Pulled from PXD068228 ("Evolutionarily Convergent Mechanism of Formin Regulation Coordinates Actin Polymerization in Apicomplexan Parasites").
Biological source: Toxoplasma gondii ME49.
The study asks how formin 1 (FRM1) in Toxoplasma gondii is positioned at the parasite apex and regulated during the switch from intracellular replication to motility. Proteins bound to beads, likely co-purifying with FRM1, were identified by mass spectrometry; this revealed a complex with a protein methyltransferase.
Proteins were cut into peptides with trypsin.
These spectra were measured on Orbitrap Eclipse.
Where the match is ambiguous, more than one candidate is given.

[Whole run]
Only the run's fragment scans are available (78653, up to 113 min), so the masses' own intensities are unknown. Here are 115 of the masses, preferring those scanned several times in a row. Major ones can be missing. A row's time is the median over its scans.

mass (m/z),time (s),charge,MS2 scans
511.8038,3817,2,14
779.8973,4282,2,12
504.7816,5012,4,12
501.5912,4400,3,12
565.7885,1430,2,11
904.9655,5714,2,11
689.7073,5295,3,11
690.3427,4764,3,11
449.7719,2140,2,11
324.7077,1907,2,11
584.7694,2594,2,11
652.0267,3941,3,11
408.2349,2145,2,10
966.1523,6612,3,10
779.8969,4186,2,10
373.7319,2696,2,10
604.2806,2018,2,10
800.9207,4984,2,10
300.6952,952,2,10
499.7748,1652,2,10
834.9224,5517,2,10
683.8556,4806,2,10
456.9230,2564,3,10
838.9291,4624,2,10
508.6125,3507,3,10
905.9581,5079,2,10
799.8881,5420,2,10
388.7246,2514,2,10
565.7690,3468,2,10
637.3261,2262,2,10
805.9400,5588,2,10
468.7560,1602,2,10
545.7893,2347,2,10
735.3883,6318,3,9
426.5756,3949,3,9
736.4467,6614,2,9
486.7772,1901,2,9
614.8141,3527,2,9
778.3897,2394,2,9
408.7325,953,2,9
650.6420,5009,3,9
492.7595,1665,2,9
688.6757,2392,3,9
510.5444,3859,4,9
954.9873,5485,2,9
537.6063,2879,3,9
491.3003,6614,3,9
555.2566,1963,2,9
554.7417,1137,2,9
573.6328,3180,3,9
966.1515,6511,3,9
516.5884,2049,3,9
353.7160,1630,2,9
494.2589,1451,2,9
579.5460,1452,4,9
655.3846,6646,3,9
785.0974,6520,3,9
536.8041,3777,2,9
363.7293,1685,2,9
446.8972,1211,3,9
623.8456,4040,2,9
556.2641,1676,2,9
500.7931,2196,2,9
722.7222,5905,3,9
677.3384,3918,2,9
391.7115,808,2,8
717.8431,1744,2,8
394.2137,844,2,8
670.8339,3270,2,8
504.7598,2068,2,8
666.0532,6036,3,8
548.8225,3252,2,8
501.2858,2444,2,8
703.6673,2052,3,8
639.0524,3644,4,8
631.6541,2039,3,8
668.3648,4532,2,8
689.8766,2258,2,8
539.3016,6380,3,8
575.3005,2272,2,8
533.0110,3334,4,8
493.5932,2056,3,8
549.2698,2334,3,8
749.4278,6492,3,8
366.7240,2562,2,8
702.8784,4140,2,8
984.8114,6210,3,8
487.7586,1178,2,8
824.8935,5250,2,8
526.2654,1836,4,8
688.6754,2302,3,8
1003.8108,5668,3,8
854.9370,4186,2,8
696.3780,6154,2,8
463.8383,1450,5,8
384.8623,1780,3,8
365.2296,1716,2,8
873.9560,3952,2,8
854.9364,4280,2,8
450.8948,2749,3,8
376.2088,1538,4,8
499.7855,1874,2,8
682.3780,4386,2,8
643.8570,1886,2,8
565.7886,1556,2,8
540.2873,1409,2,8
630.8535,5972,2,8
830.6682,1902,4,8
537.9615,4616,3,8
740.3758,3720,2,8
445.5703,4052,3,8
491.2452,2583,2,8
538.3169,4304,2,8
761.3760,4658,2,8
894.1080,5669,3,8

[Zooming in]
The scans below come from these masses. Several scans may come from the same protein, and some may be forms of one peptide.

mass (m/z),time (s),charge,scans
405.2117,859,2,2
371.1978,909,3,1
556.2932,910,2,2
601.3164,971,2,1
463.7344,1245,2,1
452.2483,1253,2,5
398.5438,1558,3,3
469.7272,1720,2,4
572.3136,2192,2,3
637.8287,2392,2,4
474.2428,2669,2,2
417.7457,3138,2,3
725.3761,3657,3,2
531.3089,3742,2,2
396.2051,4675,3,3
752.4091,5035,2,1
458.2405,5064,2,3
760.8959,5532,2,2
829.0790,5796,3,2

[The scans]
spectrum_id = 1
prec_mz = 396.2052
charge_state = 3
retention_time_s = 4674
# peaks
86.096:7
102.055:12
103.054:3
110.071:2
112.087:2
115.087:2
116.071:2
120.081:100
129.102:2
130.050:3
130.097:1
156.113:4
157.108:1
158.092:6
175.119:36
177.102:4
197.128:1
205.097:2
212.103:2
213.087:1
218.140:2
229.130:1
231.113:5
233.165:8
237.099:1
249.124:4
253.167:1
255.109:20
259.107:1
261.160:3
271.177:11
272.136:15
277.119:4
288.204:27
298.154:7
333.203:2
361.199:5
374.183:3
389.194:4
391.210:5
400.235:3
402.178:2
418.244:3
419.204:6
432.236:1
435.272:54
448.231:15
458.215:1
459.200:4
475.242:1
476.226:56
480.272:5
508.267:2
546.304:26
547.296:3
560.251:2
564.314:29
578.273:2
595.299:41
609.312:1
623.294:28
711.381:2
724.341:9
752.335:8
Top hit: DRFGFEFLR (99%)
Peaks accounted for: 175.12 = y(1), 288.20 = y(2), 435.27 = y(3), 218.14 = y(3)²⁺, 564.31 = y(4), 711.38 = y(5), 272.14 = b(2), 419.20 = b(3), 476.23 = b(4), 623.29 = b(5), 752.34 = b(6), 157.11 = y(1)-H2O, 158.09 = y(1)-NH3, 271.18 = y(2)-NH3, 418.24 = y(3)-NH3, 546.30 = y(4)-H2O, 255.11 = b(2)-NH3, 402.18 = b(3)-NH3, 458.22 = b(4)-H2O, 459.20 = b(4)-NH3, 391.21 = a(3), 448.23 = a(4), 595.30 = a(5), 724.34 = a(6), 177.10 = internal-FG-CO, 205.10 = internal-FG, 233.17 = internal-FL-CO, 249.12 = internal-FE-CO, 259.11 = internal-FE-H2O, 261.16 = internal-FL, 277.12 = internal-FE, 361.20 = internal-RFG, 508.27 = internal-RFGF, 86.10 = imm L/I, 102.06 = imm E, 112.09 = imm R-NH3, 120.08 = imm F

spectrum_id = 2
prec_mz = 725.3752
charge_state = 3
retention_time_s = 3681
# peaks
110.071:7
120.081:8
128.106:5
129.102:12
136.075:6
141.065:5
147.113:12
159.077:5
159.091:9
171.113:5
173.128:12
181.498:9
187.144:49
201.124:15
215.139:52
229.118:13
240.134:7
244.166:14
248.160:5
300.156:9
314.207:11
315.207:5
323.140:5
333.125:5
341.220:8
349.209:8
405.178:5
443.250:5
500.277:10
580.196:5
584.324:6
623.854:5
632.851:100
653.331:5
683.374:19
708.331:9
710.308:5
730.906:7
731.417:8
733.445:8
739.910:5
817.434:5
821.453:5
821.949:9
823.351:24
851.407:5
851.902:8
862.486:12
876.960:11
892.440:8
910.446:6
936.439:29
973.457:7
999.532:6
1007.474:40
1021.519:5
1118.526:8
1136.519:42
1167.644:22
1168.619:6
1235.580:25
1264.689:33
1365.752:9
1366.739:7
Top hit: VTGM(+15.99)QYLTPPAHEALTVTTK (99%)
Peaks accounted for: 147.11 = y(1), 248.16 = y(2), 349.21 = y(3), 733.45 = y(7), 862.49 = y(8), 999.53 = y(9), 500.28 = y(9)²⁺, 1167.64 = y(11), 584.32 = y(11)²⁺, 1264.69 = y(12), 632.85 = y(12)²⁺, 1365.75 = y(13), 683.37 = y(13)²⁺, 739.91 = y(14)²⁺, 821.45 = y(15)²⁺, 201.12 = b(2), 405.18 = b(4), 910.45 = b(8), 1007.47 = b(9), 129.10 = y(1)-H2O, 623.85 = y(12)-H2O²⁺, 730.91 = y(14)-H2O²⁺, 876.96 = y(16)-NH3²⁺, 240.13 = b(3)-H2O, 892.44 = b(8)-H2O, 173.13 = a(2), 141.07 = internal-TG-H2O, 159.08 = internal-TG, 187.14 = internal-LT-CO, 215.14 = internal-LT, 314.21 = internal-LTV, 333.13 = internal-GM(+15.99)Q, 110.07 = imm H, 136.08 = imm Y, 821.95 = y(15)²⁺ M+1

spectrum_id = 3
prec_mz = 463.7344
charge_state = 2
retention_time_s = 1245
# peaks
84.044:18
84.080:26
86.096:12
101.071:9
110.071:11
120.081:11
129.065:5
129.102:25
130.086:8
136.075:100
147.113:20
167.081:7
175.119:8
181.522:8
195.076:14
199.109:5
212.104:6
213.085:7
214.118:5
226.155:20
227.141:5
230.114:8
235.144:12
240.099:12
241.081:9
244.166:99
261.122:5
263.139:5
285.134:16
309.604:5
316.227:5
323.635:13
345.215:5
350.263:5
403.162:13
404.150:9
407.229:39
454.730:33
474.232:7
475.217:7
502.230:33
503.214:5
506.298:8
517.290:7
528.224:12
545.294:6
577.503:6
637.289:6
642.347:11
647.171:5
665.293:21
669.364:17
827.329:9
Top hit: QEYVYPK (99%)
Peaks accounted for: 147.11 = y(1), 244.17 = y(2), 407.23 = y(3), 506.30 = y(4), 669.36 = y(5), 129.10 = y(1)-H2O, 130.09 = y(1)-NH3, 226.16 = y(2)-H2O, 227.14 = y(2)-NH3, 240.10 = b(2)-H2O, 241.08 = b(2)-NH3, 403.16 = b(3)-H2O, 404.15 = b(3)-NH3, 502.23 = b(4)-H2O, 503.21 = b(4)-NH3, 665.29 = b(5)-H2O, 101.07 = a(1), 230.11 = a(2), 454.73 = parent-H2O²⁺, 235.14 = internal-YV-CO, 261.12 = internal-YP, 263.14 = internal-YV, 84.04 = imm E-H2O, 84.08 = imm K-NH3, 136.08 = imm Y

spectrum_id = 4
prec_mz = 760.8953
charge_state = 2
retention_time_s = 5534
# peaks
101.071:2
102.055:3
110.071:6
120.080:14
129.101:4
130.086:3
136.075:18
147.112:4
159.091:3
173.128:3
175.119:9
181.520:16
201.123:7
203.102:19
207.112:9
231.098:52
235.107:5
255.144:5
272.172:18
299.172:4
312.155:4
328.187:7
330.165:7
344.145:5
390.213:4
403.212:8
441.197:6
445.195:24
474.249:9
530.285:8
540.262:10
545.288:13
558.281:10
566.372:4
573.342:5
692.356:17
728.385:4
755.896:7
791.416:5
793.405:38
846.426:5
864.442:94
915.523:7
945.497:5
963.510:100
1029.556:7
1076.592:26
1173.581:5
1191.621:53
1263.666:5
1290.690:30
Top hit: TEVDIVATFAAMPR (99%)
Peaks accounted for: 175.12 = y(1), 272.17 = y(2), 403.21 = y(3), 474.25 = y(4), 545.29 = y(5), 692.36 = y(6), 793.41 = y(7), 864.44 = y(8), 963.51 = y(9), 1076.59 = y(10), 1191.62 = y(11), 1290.69 = y(12), 231.10 = b(2), 330.17 = b(3), 445.20 = b(4), 558.28 = b(5), 728.39 = b(7), 255.14 = y(2)-NH3, 846.43 = y(8)-H2O, 945.50 = y(9)-H2O, 530.29 = y(10)-NH3²⁺, 312.16 = b(3)-H2O, 540.26 = b(5)-H2O, 203.10 = a(2), 328.19 = internal-VDI, 344.15 = internal-EVD, 102.06 = imm E, 120.08 = imm F

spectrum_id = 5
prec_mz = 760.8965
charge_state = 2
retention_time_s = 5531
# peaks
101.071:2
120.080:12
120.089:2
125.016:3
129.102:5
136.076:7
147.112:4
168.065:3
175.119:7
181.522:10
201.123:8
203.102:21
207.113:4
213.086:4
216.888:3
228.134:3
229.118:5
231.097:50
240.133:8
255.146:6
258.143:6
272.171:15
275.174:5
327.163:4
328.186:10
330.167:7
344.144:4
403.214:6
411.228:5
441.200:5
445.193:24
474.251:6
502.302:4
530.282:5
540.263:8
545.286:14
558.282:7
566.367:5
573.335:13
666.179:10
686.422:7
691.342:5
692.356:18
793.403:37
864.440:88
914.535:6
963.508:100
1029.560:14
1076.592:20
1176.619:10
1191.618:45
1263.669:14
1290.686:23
The same precursor as scan 4 and at about the same time. Recurring here: scan 4's y(5), y(6), y(7), y(8), y(9), y(10), y(11) and y(12).
Top hit: TEVDIVATFAAMPR (99%)
Peaks accounted for: 175.12 = y(1), 272.17 = y(2), 403.21 = y(3), 474.25 = y(4), 545.29 = y(5), 692.36 = y(6), 793.40 = y(7), 864.44 = y(8), 963.51 = y(9), 1076.59 = y(10), 1191.62 = y(11), 1290.69 = y(12), 231.10 = b(2), 330.17 = b(3), 445.19 = b(4), 558.28 = b(5), 255.15 = y(2)-NH3, 530.28 = y(10)-NH3²⁺, 213.09 = b(2)-H2O, 540.26 = b(5)-H2O, 203.10 = a(2), 201.12 = internal-EV-CO, 229.12 = internal-EV, 328.19 = internal-VDI, 344.14 = internal-EVD, 120.08 = imm F
Further peaks fit a co-eluting peptide: GSLSFDDLIAQVQK/2 at m/z 760.90, with 147.11 = y(1), 258.14 = b(3), 573.34 = y(5), 686.42 = y(6), 914.54 = y(8), 1029.56 = y(9), 1176.62 = y(10)

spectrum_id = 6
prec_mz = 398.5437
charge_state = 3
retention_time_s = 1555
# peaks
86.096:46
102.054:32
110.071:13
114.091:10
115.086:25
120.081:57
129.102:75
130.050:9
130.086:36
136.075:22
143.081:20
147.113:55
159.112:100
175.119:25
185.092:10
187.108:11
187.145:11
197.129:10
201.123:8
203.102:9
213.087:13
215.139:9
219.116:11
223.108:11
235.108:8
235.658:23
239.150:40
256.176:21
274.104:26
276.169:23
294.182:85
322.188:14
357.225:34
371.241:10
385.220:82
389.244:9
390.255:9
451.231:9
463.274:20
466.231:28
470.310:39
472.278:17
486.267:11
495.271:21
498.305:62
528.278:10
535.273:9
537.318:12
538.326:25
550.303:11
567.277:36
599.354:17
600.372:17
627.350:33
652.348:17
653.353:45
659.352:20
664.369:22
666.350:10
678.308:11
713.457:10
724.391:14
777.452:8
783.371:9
Top hit: VRELETGDFK (99%)
Peaks accounted for: 147.11 = y(1), 294.18 = y(2), 466.23 = y(4), 567.28 = y(5), 256.18 = b(2), 385.22 = b(3), 498.31 = b(4), 627.35 = b(5), 129.10 = y(1)-H2O, 130.09 = y(1)-NH3, 276.17 = y(2)-H2O, 678.31 = y(6)-H2O, 239.15 = b(2)-NH3, 120.08 = b(2)-NH3²⁺, 357.23 = a(3), 470.31 = a(4), 599.35 = a(5), 274.10 = internal-TGD, 528.28 = internal-RELE, 86.10 = imm L/I, 102.05 = imm E

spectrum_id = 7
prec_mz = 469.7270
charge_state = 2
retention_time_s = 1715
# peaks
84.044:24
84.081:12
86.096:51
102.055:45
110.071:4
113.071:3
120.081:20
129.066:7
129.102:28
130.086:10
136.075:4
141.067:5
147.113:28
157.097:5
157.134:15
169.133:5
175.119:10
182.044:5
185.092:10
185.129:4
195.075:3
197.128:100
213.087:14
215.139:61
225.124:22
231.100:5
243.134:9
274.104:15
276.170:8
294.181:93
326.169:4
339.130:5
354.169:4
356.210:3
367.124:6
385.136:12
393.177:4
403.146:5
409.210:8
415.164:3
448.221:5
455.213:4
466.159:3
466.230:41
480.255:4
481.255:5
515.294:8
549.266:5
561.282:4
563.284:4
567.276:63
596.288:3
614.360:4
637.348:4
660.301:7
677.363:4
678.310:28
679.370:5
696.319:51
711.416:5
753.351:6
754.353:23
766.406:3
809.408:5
Relative to scan 6, the neutral mass is about 255.17 Da lighter. Recurring here: that scan's y(1), y(2), y(4) and y(5). Shifted by that mass: that scan's b(4) to 243.13 (b(2) here).
Top hit: ELETGDFK (99%)
Peaks accounted for: 147.11 = y(1), 294.18 = y(2), 409.21 = y(3), 466.23 = y(4), 567.28 = y(5), 696.32 = y(6), 809.41 = y(7), 243.13 = b(2), 129.10 = y(1)-H2O, 130.09 = y(1)-NH3, 276.17 = y(2)-H2O, 448.22 = y(4)-H2O, 549.27 = y(5)-H2O, 678.31 = y(6)-H2O, 225.12 = b(2)-H2O, 354.17 = b(3)-H2O, 455.21 = b(4)-H2O, 102.06 = a(1), 215.14 = a(2), 213.09 = internal-ET-H2O, 231.10 = internal-ET, 274.10 = internal-TGD, 403.15 = internal-ETGD, 84.04 = imm E-H2O, 84.08 = imm K-NH3, 86.10 = imm L/I, 120.08 = imm F

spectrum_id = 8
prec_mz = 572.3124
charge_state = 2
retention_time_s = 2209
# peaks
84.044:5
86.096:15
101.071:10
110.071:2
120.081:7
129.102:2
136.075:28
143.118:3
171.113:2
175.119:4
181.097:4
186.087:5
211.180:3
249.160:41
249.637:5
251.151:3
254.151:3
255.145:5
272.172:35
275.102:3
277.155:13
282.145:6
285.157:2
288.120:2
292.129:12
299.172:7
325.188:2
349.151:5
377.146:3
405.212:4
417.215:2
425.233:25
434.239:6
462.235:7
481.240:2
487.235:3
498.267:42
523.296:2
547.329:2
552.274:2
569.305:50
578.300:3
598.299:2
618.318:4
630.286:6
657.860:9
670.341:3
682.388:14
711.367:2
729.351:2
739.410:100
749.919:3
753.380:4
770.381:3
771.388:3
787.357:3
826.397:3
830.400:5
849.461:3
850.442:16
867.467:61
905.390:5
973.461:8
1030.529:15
Top hit: IYQGIAPEPR (99%)
Peaks accounted for: 175.12 = y(1), 272.17 = y(2), 498.27 = y(4), 569.31 = y(5), 285.16 = y(5)²⁺, 682.39 = y(6), 739.41 = y(7), 867.47 = y(8), 434.24 = y(8)²⁺, 1030.53 = y(9), 277.16 = b(2), 405.21 = b(3), 462.24 = b(4), 255.15 = y(2)-NH3, 481.24 = y(4)-NH3, 552.27 = y(5)-NH3, 849.46 = y(8)-H2O, 850.44 = y(8)-NH3, 425.23 = y(8)-H2O²⁺, 249.16 = a(2), 143.12 = internal-GI-CO, 171.11 = internal-GI, 186.09 = internal-QG, 292.13 = internal-YQ, 299.17 = internal-QGI, 349.15 = internal-YQG, 84.04 = imm E-H2O, 86.10 = imm L/I, 101.07 = imm Q, 136.08 = imm Y

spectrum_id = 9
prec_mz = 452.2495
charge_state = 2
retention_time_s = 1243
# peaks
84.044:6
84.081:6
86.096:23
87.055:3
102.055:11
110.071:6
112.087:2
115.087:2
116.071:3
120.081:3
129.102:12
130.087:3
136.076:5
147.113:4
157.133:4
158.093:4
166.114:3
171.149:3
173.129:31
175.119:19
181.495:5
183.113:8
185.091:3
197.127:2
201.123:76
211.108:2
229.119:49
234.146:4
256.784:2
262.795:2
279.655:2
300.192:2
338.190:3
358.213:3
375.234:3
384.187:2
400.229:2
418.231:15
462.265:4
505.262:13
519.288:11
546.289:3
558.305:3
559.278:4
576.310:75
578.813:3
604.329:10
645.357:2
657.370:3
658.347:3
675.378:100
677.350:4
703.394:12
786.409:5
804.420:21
Top hit: VEVGGSSLR (99%)
Peaks accounted for: 175.12 = y(1), 375.23 = y(3), 462.27 = y(4), 519.29 = y(5), 576.31 = y(6), 675.38 = y(7), 338.19 = y(7)²⁺, 804.42 = y(8), 229.12 = b(2), 158.09 = y(1)-NH3, 358.21 = y(3)-NH3, 558.31 = y(6)-H2O, 559.28 = y(6)-NH3, 279.66 = y(6)-H2O²⁺, 657.37 = y(7)-H2O, 658.35 = y(7)-NH3, 786.41 = y(8)-H2O, 211.11 = b(2)-H2O, 201.12 = a(2), 300.19 = a(3), 84.04 = imm E-H2O, 86.10 = imm L/I, 102.06 = imm E, 112.09 = imm R-NH3

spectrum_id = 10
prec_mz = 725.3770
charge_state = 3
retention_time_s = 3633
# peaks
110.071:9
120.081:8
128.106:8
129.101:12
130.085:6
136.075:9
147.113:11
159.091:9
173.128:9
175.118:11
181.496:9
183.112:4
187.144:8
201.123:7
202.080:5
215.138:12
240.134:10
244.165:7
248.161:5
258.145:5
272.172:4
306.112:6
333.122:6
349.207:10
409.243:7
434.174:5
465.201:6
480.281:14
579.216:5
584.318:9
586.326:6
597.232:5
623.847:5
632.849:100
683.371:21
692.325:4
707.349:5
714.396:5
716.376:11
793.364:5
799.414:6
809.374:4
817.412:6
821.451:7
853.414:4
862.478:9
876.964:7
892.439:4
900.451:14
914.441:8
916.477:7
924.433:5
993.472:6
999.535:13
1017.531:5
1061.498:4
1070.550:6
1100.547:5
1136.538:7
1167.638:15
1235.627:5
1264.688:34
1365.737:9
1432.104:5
Same precursor as scan 2. The peaks in common include that scan's y(9), y(11), y(11)²⁺, y(12), y(12)²⁺, y(13), y(13)²⁺ and y(15)²⁺.
Top hit: VTGM(+15.99)QYLTPPAHEALTVTTK (99%)
Peaks accounted for: 147.11 = y(1), 248.16 = y(2), 349.21 = y(3), 862.48 = y(8), 999.54 = y(9), 1167.64 = y(11), 584.32 = y(11)²⁺, 1264.69 = y(12), 632.85 = y(12)²⁺, 1365.74 = y(13), 683.37 = y(13)²⁺, 821.45 = y(15)²⁺, 201.12 = b(2), 258.15 = b(3), 809.37 = b(7), 129.10 = y(1)-H2O, 130.09 = y(1)-NH3, 623.85 = y(12)-H2O²⁺, 876.96 = y(16)-NH3²⁺, 183.11 = b(2)-H2O, 240.13 = b(3)-H2O, 173.13 = a(2), 187.14 = internal-LT-CO, 215.14 = internal-LT, 306.11 = internal-TGM(+15.99), 333.12 = internal-GM(+15.99)Q, 409.24 = internal-LTPP, 110.07 = imm H, 136.08 = imm Y

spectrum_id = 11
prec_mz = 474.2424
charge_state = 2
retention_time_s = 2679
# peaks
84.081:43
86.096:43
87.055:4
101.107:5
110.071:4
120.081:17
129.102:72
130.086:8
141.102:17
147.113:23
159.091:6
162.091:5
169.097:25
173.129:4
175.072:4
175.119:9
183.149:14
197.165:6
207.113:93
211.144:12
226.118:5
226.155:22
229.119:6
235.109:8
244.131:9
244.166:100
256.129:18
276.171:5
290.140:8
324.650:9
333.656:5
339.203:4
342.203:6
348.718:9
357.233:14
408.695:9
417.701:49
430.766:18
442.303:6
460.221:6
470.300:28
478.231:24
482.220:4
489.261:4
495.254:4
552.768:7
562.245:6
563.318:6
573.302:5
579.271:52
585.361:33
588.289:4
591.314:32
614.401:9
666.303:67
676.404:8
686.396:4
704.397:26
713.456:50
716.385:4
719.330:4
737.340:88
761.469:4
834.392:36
Top hit: LPASPFC(+57.02)R (99%)
Peaks accounted for: 175.12 = y(1), 482.22 = y(3), 579.27 = y(4), 290.14 = y(4)²⁺, 666.30 = y(5), 333.66 = y(5)²⁺, 737.34 = y(6), 834.39 = y(7), 417.70 = y(7)²⁺, 211.14 = b(2), 562.25 = y(4)-NH3, 324.65 = y(5)-H2O²⁺, 719.33 = y(6)-H2O, 408.70 = y(7)-H2O²⁺, 183.15 = a(2), 256.13 = internal-PAS, 86.10 = imm L/I, 120.08 = imm F

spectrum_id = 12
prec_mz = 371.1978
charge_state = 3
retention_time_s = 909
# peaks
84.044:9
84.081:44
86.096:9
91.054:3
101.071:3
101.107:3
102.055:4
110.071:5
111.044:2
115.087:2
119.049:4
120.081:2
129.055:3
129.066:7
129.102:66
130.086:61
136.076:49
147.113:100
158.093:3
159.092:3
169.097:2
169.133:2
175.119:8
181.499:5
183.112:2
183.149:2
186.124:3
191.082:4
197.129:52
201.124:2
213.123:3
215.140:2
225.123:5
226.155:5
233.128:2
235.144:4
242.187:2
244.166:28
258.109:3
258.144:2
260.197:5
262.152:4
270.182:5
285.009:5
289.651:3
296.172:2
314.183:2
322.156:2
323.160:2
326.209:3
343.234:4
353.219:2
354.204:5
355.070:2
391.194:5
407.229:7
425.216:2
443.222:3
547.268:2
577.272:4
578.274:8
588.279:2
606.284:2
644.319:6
Compared with scan 3, this peptide measures about 185.12 Da heavier. The peaks in common include that scan's y(1), y(2) and y(3).
Top hit: GKQEYVYPK (99%)
Peaks accounted for: 147.11 = y(1), 244.17 = y(2), 407.23 = y(3), 186.12 = b(2), 314.18 = b(3), 443.22 = b(4), 606.28 = b(5), 129.10 = y(1)-H2O, 130.09 = y(1)-NH3, 226.16 = y(2)-H2O, 391.19 = y(6)-NH3²⁺, 169.10 = b(2)-NH3, 296.17 = b(3)-H2O, 425.22 = b(4)-H2O, 588.28 = b(5)-H2O, 258.11 = internal-QE, 84.04 = imm E-H2O, 84.08 = imm K-NH3, 101.07 = imm Q, 101.11 = imm K, 102.06 = imm E, 136.08 = imm Y

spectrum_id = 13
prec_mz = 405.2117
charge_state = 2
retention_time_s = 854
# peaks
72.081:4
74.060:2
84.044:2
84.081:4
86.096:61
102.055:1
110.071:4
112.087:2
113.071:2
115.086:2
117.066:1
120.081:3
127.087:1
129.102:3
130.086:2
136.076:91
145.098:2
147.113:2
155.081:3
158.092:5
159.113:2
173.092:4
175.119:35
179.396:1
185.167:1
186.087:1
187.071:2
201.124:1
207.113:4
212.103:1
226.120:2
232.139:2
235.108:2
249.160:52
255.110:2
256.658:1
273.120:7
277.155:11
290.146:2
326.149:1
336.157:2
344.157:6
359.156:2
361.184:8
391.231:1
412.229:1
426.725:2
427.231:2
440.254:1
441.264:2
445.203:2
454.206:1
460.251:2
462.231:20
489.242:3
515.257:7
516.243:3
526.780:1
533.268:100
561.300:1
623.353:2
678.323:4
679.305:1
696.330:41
Top hit: LYATADR (99%)
Peaks accounted for: 175.12 = y(1), 290.15 = y(2), 361.18 = y(3), 462.23 = y(4), 533.27 = y(5), 696.33 = y(6), 277.16 = b(2), 158.09 = y(1)-NH3, 273.12 = y(2)-NH3, 344.16 = y(3)-NH3, 445.20 = y(4)-NH3, 515.26 = y(5)-H2O, 516.24 = y(5)-NH3, 678.32 = y(6)-H2O, 679.31 = y(6)-NH3, 249.16 = a(2), 145.10 = internal-AT-CO, 155.08 = internal-AT-H2O, 173.09 = internal-AT, 187.07 = internal-AD, 207.11 = internal-YA-CO, 235.11 = internal-YA, 336.16 = internal-YAT, 359.16 = internal-ATAD, 74.06 = imm T, 86.10 = imm L/I, 112.09 = imm R-NH3, 136.08 = imm Y

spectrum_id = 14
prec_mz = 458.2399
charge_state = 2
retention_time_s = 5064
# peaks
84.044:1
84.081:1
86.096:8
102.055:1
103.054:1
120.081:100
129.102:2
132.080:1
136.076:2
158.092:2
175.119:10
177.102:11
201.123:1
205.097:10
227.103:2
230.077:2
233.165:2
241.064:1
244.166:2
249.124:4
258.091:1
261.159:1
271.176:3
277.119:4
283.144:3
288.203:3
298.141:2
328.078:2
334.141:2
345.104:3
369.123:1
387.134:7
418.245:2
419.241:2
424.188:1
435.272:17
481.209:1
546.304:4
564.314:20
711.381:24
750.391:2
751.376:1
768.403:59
Relative to scan 1, this peptide measures about 271.13 Da lighter. The peaks in common include scan 1's y(1), y(2), y(3), y(4) and y(5). Shifted by that mass: that scan's b(4) to 205.10 (b(2) here), b(6) to 481.21 (b(4) here).
Top hit: FGFEFLR (99%)
Peaks accounted for: 175.12 = y(1), 288.20 = y(2), 435.27 = y(3), 564.31 = y(4), 711.38 = y(5), 768.40 = y(6), 205.10 = b(2), 481.21 = b(4), 158.09 = y(1)-NH3, 271.18 = y(2)-NH3, 418.25 = y(3)-NH3, 546.30 = y(4)-H2O, 750.39 = y(6)-H2O, 751.38 = y(6)-NH3, 177.10 = a(2), 233.17 = internal-FL-CO, 249.12 = internal-FE-CO, 261.16 = internal-FL, 277.12 = internal-FE, 334.14 = internal-GFE, 424.19 = internal-FEF, 84.04 = imm E-H2O, 86.10 = imm L/I, 102.06 = imm E, 120.08 = imm F

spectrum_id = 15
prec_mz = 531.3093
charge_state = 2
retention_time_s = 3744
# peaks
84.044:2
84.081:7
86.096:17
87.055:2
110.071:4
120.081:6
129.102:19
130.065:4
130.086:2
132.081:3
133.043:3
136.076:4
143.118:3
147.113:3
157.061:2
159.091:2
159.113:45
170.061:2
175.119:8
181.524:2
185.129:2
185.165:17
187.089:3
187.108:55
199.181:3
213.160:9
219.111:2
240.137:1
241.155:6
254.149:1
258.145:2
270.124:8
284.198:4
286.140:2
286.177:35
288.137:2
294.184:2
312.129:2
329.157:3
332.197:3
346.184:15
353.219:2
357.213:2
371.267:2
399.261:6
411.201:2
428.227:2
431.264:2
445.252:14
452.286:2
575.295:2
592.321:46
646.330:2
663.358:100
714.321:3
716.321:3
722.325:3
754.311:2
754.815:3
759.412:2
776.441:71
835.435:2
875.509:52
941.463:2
Top hit: SVVIAFVGNR (99%)
Peaks accounted for: 175.12 = y(1), 346.18 = y(3), 445.25 = y(4), 592.32 = y(5), 663.36 = y(6), 776.44 = y(7), 875.51 = y(8), 187.11 = b(2), 286.18 = b(3), 399.26 = b(4), 329.16 = y(3)-NH3, 428.23 = y(4)-NH3, 575.30 = y(5)-NH3, 646.33 = y(6)-NH3, 759.41 = y(7)-NH3, 452.29 = b(5)-H2O, 159.11 = a(2), 371.27 = a(4), 185.13 = internal-IA, 185.17 = internal-VI-CO, 213.16 = internal-VI, 219.11 = internal-AF, 284.20 = internal-VIA, 332.20 = internal-IAF, 431.26 = internal-VIAF, 86.10 = imm L/I, 87.06 = imm N, 120.08 = imm F

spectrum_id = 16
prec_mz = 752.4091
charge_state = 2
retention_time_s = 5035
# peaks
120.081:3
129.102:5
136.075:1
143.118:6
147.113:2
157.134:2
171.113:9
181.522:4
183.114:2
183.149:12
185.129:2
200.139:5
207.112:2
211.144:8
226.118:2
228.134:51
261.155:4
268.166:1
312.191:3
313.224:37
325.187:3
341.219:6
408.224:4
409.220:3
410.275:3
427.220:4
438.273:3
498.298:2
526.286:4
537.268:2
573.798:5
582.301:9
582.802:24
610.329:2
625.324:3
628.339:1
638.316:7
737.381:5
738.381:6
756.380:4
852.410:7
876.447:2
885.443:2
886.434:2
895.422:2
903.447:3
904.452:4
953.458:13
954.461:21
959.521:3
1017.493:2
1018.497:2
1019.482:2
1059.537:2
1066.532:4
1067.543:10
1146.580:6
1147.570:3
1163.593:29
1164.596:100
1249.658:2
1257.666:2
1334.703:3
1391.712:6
Top hit: IGGLPLTDVTEFNK (99%)
Peaks accounted for: 147.11 = y(1), 261.16 = y(2), 408.22 = y(3), 537.27 = y(4), 638.32 = y(5), 737.38 = y(6), 852.41 = y(7), 953.46 = y(8), 1066.53 = y(9), 1163.59 = y(10), 582.30 = y(10)²⁺, 171.11 = b(2), 228.13 = b(3), 341.22 = b(4), 438.27 = b(5), 129.10 = y(1)-H2O, 143.12 = a(2), 200.14 = a(3), 313.22 = a(4), 410.28 = a(5), 268.17 = internal-GLP, 312.19 = internal-PLT, 325.19 = internal-GGLP, 427.22 = internal-PLTD, 526.29 = internal-PLTDV, 120.08 = imm F

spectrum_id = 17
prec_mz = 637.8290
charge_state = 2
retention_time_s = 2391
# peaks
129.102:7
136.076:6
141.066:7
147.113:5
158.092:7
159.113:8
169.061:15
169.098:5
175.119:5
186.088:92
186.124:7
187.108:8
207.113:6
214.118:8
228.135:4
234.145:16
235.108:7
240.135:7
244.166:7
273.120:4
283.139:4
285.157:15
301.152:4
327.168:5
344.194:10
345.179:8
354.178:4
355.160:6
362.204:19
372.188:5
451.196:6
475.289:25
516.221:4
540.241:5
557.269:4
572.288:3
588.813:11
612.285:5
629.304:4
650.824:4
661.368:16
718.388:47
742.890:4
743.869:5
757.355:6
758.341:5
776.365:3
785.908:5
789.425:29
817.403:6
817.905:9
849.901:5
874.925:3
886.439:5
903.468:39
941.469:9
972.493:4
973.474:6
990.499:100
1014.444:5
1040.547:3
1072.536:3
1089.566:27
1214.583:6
Top hit: ANVSNAGWLQSK (99%)
Peaks accounted for: 147.11 = y(1), 234.15 = y(2), 362.20 = y(3), 475.29 = y(4), 661.37 = y(5), 718.39 = y(6), 789.43 = y(7), 903.47 = y(8), 990.50 = y(9), 1089.57 = y(10), 186.09 = b(2), 285.16 = b(3), 372.19 = b(4), 557.27 = b(6), 129.10 = y(1)-H2O, 344.19 = y(3)-H2O, 345.18 = y(3)-NH3, 886.44 = y(8)-NH3, 972.49 = y(9)-H2O, 973.47 = y(9)-NH3, 1072.54 = y(10)-NH3, 169.06 = b(2)-NH3, 354.18 = b(4)-H2O, 355.16 = b(4)-NH3, 540.24 = b(6)-NH3, 158.09 = a(2), 159.11 = internal-VS-CO, 169.10 = internal-VS-H2O, 186.12 = internal-NV-CO, 187.11 = internal-VS, 214.12 = internal-NV, 273.12 = internal-SNA, 283.14 = internal-NVS-H2O, 301.15 = internal-NVS

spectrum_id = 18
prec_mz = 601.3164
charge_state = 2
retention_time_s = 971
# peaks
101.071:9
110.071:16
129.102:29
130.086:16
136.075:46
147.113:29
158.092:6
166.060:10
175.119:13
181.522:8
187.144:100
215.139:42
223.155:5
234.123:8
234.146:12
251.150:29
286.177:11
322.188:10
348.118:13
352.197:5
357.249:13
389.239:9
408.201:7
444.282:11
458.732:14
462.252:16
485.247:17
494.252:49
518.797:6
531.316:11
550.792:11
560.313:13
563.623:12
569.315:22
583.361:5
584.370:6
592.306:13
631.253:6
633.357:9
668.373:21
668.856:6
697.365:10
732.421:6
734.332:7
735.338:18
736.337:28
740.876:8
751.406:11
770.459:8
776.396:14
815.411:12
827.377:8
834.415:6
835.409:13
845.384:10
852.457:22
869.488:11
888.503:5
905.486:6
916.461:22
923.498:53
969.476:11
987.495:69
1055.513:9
Top hit: TLATM(+15.99)HSSPIK (99%)
Peaks accounted for: 147.11 = y(1), 357.25 = y(3), 444.28 = y(4), 531.32 = y(5), 668.37 = y(6), 815.41 = y(7), 916.46 = y(8), 458.73 = y(8)²⁺, 987.50 = y(9), 494.25 = y(9)²⁺, 550.79 = y(10)²⁺, 215.14 = b(2), 286.18 = b(3), 845.38 = b(8), 1055.51 = b(10), 129.10 = y(1)-H2O, 130.09 = y(1)-NH3, 751.41 = y(7)-CH4SO, 852.46 = y(8)-CH4SO, 923.50 = y(9)-CH4SO, 969.48 = y(9)-H2O, 462.25 = y(9)-CH4SO²⁺, 485.25 = y(9)-H2O²⁺, 518.80 = y(10)-CH4SO²⁺, 827.38 = b(8)-H2O, 187.14 = a(2), 569.32 = parent-CH4SO²⁺, 592.31 = parent-H2O²⁺, 110.07 = imm H

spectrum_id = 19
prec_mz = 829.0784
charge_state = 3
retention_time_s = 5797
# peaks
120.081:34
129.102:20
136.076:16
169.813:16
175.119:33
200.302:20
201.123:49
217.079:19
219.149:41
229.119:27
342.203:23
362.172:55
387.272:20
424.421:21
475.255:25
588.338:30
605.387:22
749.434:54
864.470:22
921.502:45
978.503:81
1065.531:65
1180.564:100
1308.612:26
Top hit: VFDILVSTNTSQDSGGDGSFAVIR (99%)
Peaks accounted for: 175.12 = y(1), 387.27 = y(3), 605.39 = y(5), 749.43 = y(7), 864.47 = y(8), 978.50 = y(10), 1065.53 = y(11), 1180.56 = y(12), 1308.61 = y(13), 362.17 = b(3), 475.26 = b(4), 588.34 = b(5), 219.15 = a(2), 201.12 = internal-DI-CO, 229.12 = internal-DI, 342.20 = internal-DIL, 120.08 = imm F

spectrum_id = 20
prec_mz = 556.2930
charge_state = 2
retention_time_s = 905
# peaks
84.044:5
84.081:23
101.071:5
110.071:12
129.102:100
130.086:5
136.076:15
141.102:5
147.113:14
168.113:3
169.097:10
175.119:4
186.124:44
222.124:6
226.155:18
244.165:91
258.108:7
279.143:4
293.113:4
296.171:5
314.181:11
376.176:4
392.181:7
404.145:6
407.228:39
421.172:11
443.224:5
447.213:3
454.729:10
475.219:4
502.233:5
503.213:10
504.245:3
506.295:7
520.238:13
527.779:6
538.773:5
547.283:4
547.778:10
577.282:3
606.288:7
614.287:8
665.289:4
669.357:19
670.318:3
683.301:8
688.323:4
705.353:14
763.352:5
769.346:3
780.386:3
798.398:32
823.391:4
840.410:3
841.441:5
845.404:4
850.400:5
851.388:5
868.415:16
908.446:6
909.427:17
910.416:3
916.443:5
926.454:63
The same neutral mass as scan 12, in a different charge state and at about the same time. The peaks in common include that scan's b(2), b(3), b(4), b(5), y(1), y(2) and y(3).
Top hit: GKQEYVYPK (99%)
Peaks accounted for: 147.11 = y(1), 244.17 = y(2), 407.23 = y(3), 506.30 = y(4), 669.36 = y(5), 798.40 = y(6), 926.45 = y(7), 527.78 = y(8)²⁺, 186.12 = b(2), 314.18 = b(3), 443.22 = b(4), 606.29 = b(5), 705.35 = b(6), 868.42 = b(7), 129.10 = y(1)-H2O, 130.09 = y(1)-NH3, 226.16 = y(2)-H2O, 780.39 = y(6)-H2O, 908.45 = y(7)-H2O, 909.43 = y(7)-NH3, 454.73 = y(7)-H2O²⁺, 168.11 = b(2)-H2O, 169.10 = b(2)-NH3, 296.17 = b(3)-H2O, 688.32 = b(6)-NH3, 850.40 = b(7)-H2O, 851.39 = b(7)-NH3, 547.28 = parent-H2O²⁺, 547.78 = parent-NH3²⁺, 258.11 = internal-QE, 293.11 = internal-EY, 392.18 = internal-EYV, 421.17 = internal-QEY, 520.24 = internal-QEYV, 84.04 = imm E-H2O, 84.08 = imm K-NH3, 101.07 = imm Q, 136.08 = imm Y

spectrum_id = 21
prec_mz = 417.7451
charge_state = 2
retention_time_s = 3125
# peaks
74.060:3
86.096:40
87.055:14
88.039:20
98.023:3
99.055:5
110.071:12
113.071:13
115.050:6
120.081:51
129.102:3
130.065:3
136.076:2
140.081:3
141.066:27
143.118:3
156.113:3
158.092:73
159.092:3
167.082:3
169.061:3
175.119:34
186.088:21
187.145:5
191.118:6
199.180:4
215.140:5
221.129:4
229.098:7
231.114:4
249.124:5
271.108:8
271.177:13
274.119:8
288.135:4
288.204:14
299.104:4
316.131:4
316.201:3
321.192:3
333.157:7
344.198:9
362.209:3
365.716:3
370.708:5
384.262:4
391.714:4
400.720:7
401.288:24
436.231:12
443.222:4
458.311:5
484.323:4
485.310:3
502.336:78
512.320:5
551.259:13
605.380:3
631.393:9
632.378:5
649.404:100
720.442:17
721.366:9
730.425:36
Top hit: NAFTLIR (99%)
Peaks accounted for: 175.12 = y(1), 288.20 = y(2), 401.29 = y(3), 502.34 = y(4), 649.40 = y(5), 720.44 = y(6), 186.09 = b(2), 333.16 = b(3), 271.18 = y(2)-NH3, 384.26 = y(3)-NH3, 484.32 = y(4)-H2O, 485.31 = y(4)-NH3, 631.39 = y(5)-H2O, 632.38 = y(5)-NH3, 316.20 = y(5)-H2O²⁺, 169.06 = b(2)-NH3, 316.13 = b(3)-NH3, 87.06 = a(1), 158.09 = a(2), 187.15 = internal-TL-CO, 215.14 = internal-TL, 221.13 = internal-FT-CO, 231.11 = internal-FT-H2O, 249.12 = internal-FT, 344.20 = internal-FTL-H2O, 362.21 = internal-FTL, 74.06 = imm T, 86.10 = imm L/I, 120.08 = imm F

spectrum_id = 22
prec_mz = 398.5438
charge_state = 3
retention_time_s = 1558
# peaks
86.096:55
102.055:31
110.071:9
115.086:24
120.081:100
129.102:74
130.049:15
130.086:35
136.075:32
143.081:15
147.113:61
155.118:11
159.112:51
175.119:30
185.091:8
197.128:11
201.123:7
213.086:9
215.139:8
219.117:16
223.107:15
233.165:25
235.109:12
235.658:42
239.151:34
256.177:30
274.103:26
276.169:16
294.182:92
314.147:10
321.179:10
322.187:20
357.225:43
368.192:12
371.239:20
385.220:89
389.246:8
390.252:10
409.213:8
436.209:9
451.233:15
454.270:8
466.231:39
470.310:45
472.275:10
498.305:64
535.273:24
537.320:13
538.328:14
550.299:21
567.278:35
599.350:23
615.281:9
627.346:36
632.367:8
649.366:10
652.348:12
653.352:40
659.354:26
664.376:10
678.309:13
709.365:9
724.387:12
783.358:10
The same precursor as scan 6 and at about the same time. Recurring here: scan 6's b(2), b(3), b(4), b(5), y(1), y(2), y(4) and y(5).
Top hit: VRELETGDFK (99%)
Peaks accounted for: 147.11 = y(1), 294.18 = y(2), 409.21 = y(3), 466.23 = y(4), 567.28 = y(5), 256.18 = b(2), 385.22 = b(3), 498.31 = b(4), 627.35 = b(5), 129.10 = y(1)-H2O, 130.09 = y(1)-NH3, 276.17 = y(2)-H2O, 678.31 = y(6)-H2O, 239.15 = b(2)-NH3, 120.08 = b(2)-NH3²⁺, 368.19 = b(3)-NH3, 357.23 = a(3), 470.31 = a(4), 599.35 = a(5), 274.10 = internal-TGD, 86.10 = imm L/I, 102.06 = imm E

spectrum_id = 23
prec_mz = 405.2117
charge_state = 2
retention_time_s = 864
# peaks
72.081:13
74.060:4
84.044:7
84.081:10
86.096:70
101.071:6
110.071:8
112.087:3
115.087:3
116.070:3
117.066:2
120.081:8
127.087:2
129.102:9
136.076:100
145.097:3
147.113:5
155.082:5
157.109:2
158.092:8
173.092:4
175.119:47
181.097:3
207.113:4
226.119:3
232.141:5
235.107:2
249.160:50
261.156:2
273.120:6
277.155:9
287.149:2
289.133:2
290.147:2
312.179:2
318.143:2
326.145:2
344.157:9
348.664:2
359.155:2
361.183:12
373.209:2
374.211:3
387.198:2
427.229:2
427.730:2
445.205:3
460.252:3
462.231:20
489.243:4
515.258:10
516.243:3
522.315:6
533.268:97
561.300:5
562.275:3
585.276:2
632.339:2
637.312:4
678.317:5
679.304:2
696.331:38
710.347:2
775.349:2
The same precursor as scan 13 and at about the same time. Recurring here: scan 13's b(2), y(1), y(2), y(3), y(4), y(5) and y(6).
Top hit: LYATADR (99%)
Peaks accounted for: 175.12 = y(1), 290.15 = y(2), 361.18 = y(3), 462.23 = y(4), 533.27 = y(5), 696.33 = y(6), 277.16 = b(2), 157.11 = y(1)-H2O, 158.09 = y(1)-NH3, 273.12 = y(2)-NH3, 344.16 = y(3)-NH3, 445.21 = y(4)-NH3, 515.26 = y(5)-H2O, 516.24 = y(5)-NH3, 678.32 = y(6)-H2O, 679.30 = y(6)-NH3, 249.16 = a(2), 145.10 = internal-AT-CO, 155.08 = internal-AT-H2O, 173.09 = internal-AT, 207.11 = internal-YA-CO, 235.11 = internal-YA, 359.16 = internal-ATAD, 74.06 = imm T, 86.10 = imm L/I, 112.09 = imm R-NH3, 136.08 = imm Y

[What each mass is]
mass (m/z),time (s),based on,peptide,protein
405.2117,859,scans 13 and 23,LYATADR,Transmembrane protein (S8G5E3)
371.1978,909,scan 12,GKQEYVYPK,Transmembrane protein (S8G5E3)
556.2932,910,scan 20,GKQEYVYPK,Transmembrane protein (S8G5E3)
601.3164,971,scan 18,TLATM(+15.99)HSSPIK,Transmembrane protein (S8G5E3)
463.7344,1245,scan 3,QEYVYPK,Transmembrane protein (S8G5E3)
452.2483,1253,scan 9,VEVGGSSLR,Transmembrane protein (S8G5E3)
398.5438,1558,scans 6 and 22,VRELETGDFK,Transmembrane protein (S8G5E3)
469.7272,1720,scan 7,ELETGDFK,Transmembrane protein (S8G5E3)
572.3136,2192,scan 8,IYQGIAPEPR,Transmembrane protein (S8G5E3)
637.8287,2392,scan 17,ANVSNAGWLQSK,Transmembrane protein (S8G5E3)
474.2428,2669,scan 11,LPASPFC(+57.02)R,Transmembrane protein (S8G5E3)
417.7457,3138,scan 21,NAFTLIR,Transmembrane protein (S8G5E3)
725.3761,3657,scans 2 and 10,VTGM(+15.99)QYLTPPAHEALTVTTK,Transmembrane protein (S8G5E3)
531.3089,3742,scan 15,SVVIAFVGNR,Transmembrane protein (S8G5E3)
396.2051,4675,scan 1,DRFGFEFLR,Transmembrane protein (S8G5E3)
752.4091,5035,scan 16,IGGLPLTDVTEFNK,Transmembrane protein (S8G5E3)
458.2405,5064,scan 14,FGFEFLR,Transmembrane protein (S8G5E3)
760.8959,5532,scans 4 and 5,TEVDIVATFAAMPR,Transmembrane protein (S8G5E3)
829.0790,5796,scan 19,VFDILVSTNTSQDSGGDGSFAVIR,Transmembrane protein (S8G5E3)

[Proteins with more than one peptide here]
- Scans 1, 2, 3, 4, 5, 6, 7, 8, 9, 10, 11, 12, 13, 14, 15, 16, 17, 18, 19, 20, 21, 22 and 23: 18 peptides of Transmembrane protein (TGME49_212300, S8G5E3). These scans cover residues 391-419, 421-430, 437-446, 450-463, 469-479, 490-537, 546-554 and 561-603 of its 683 residues.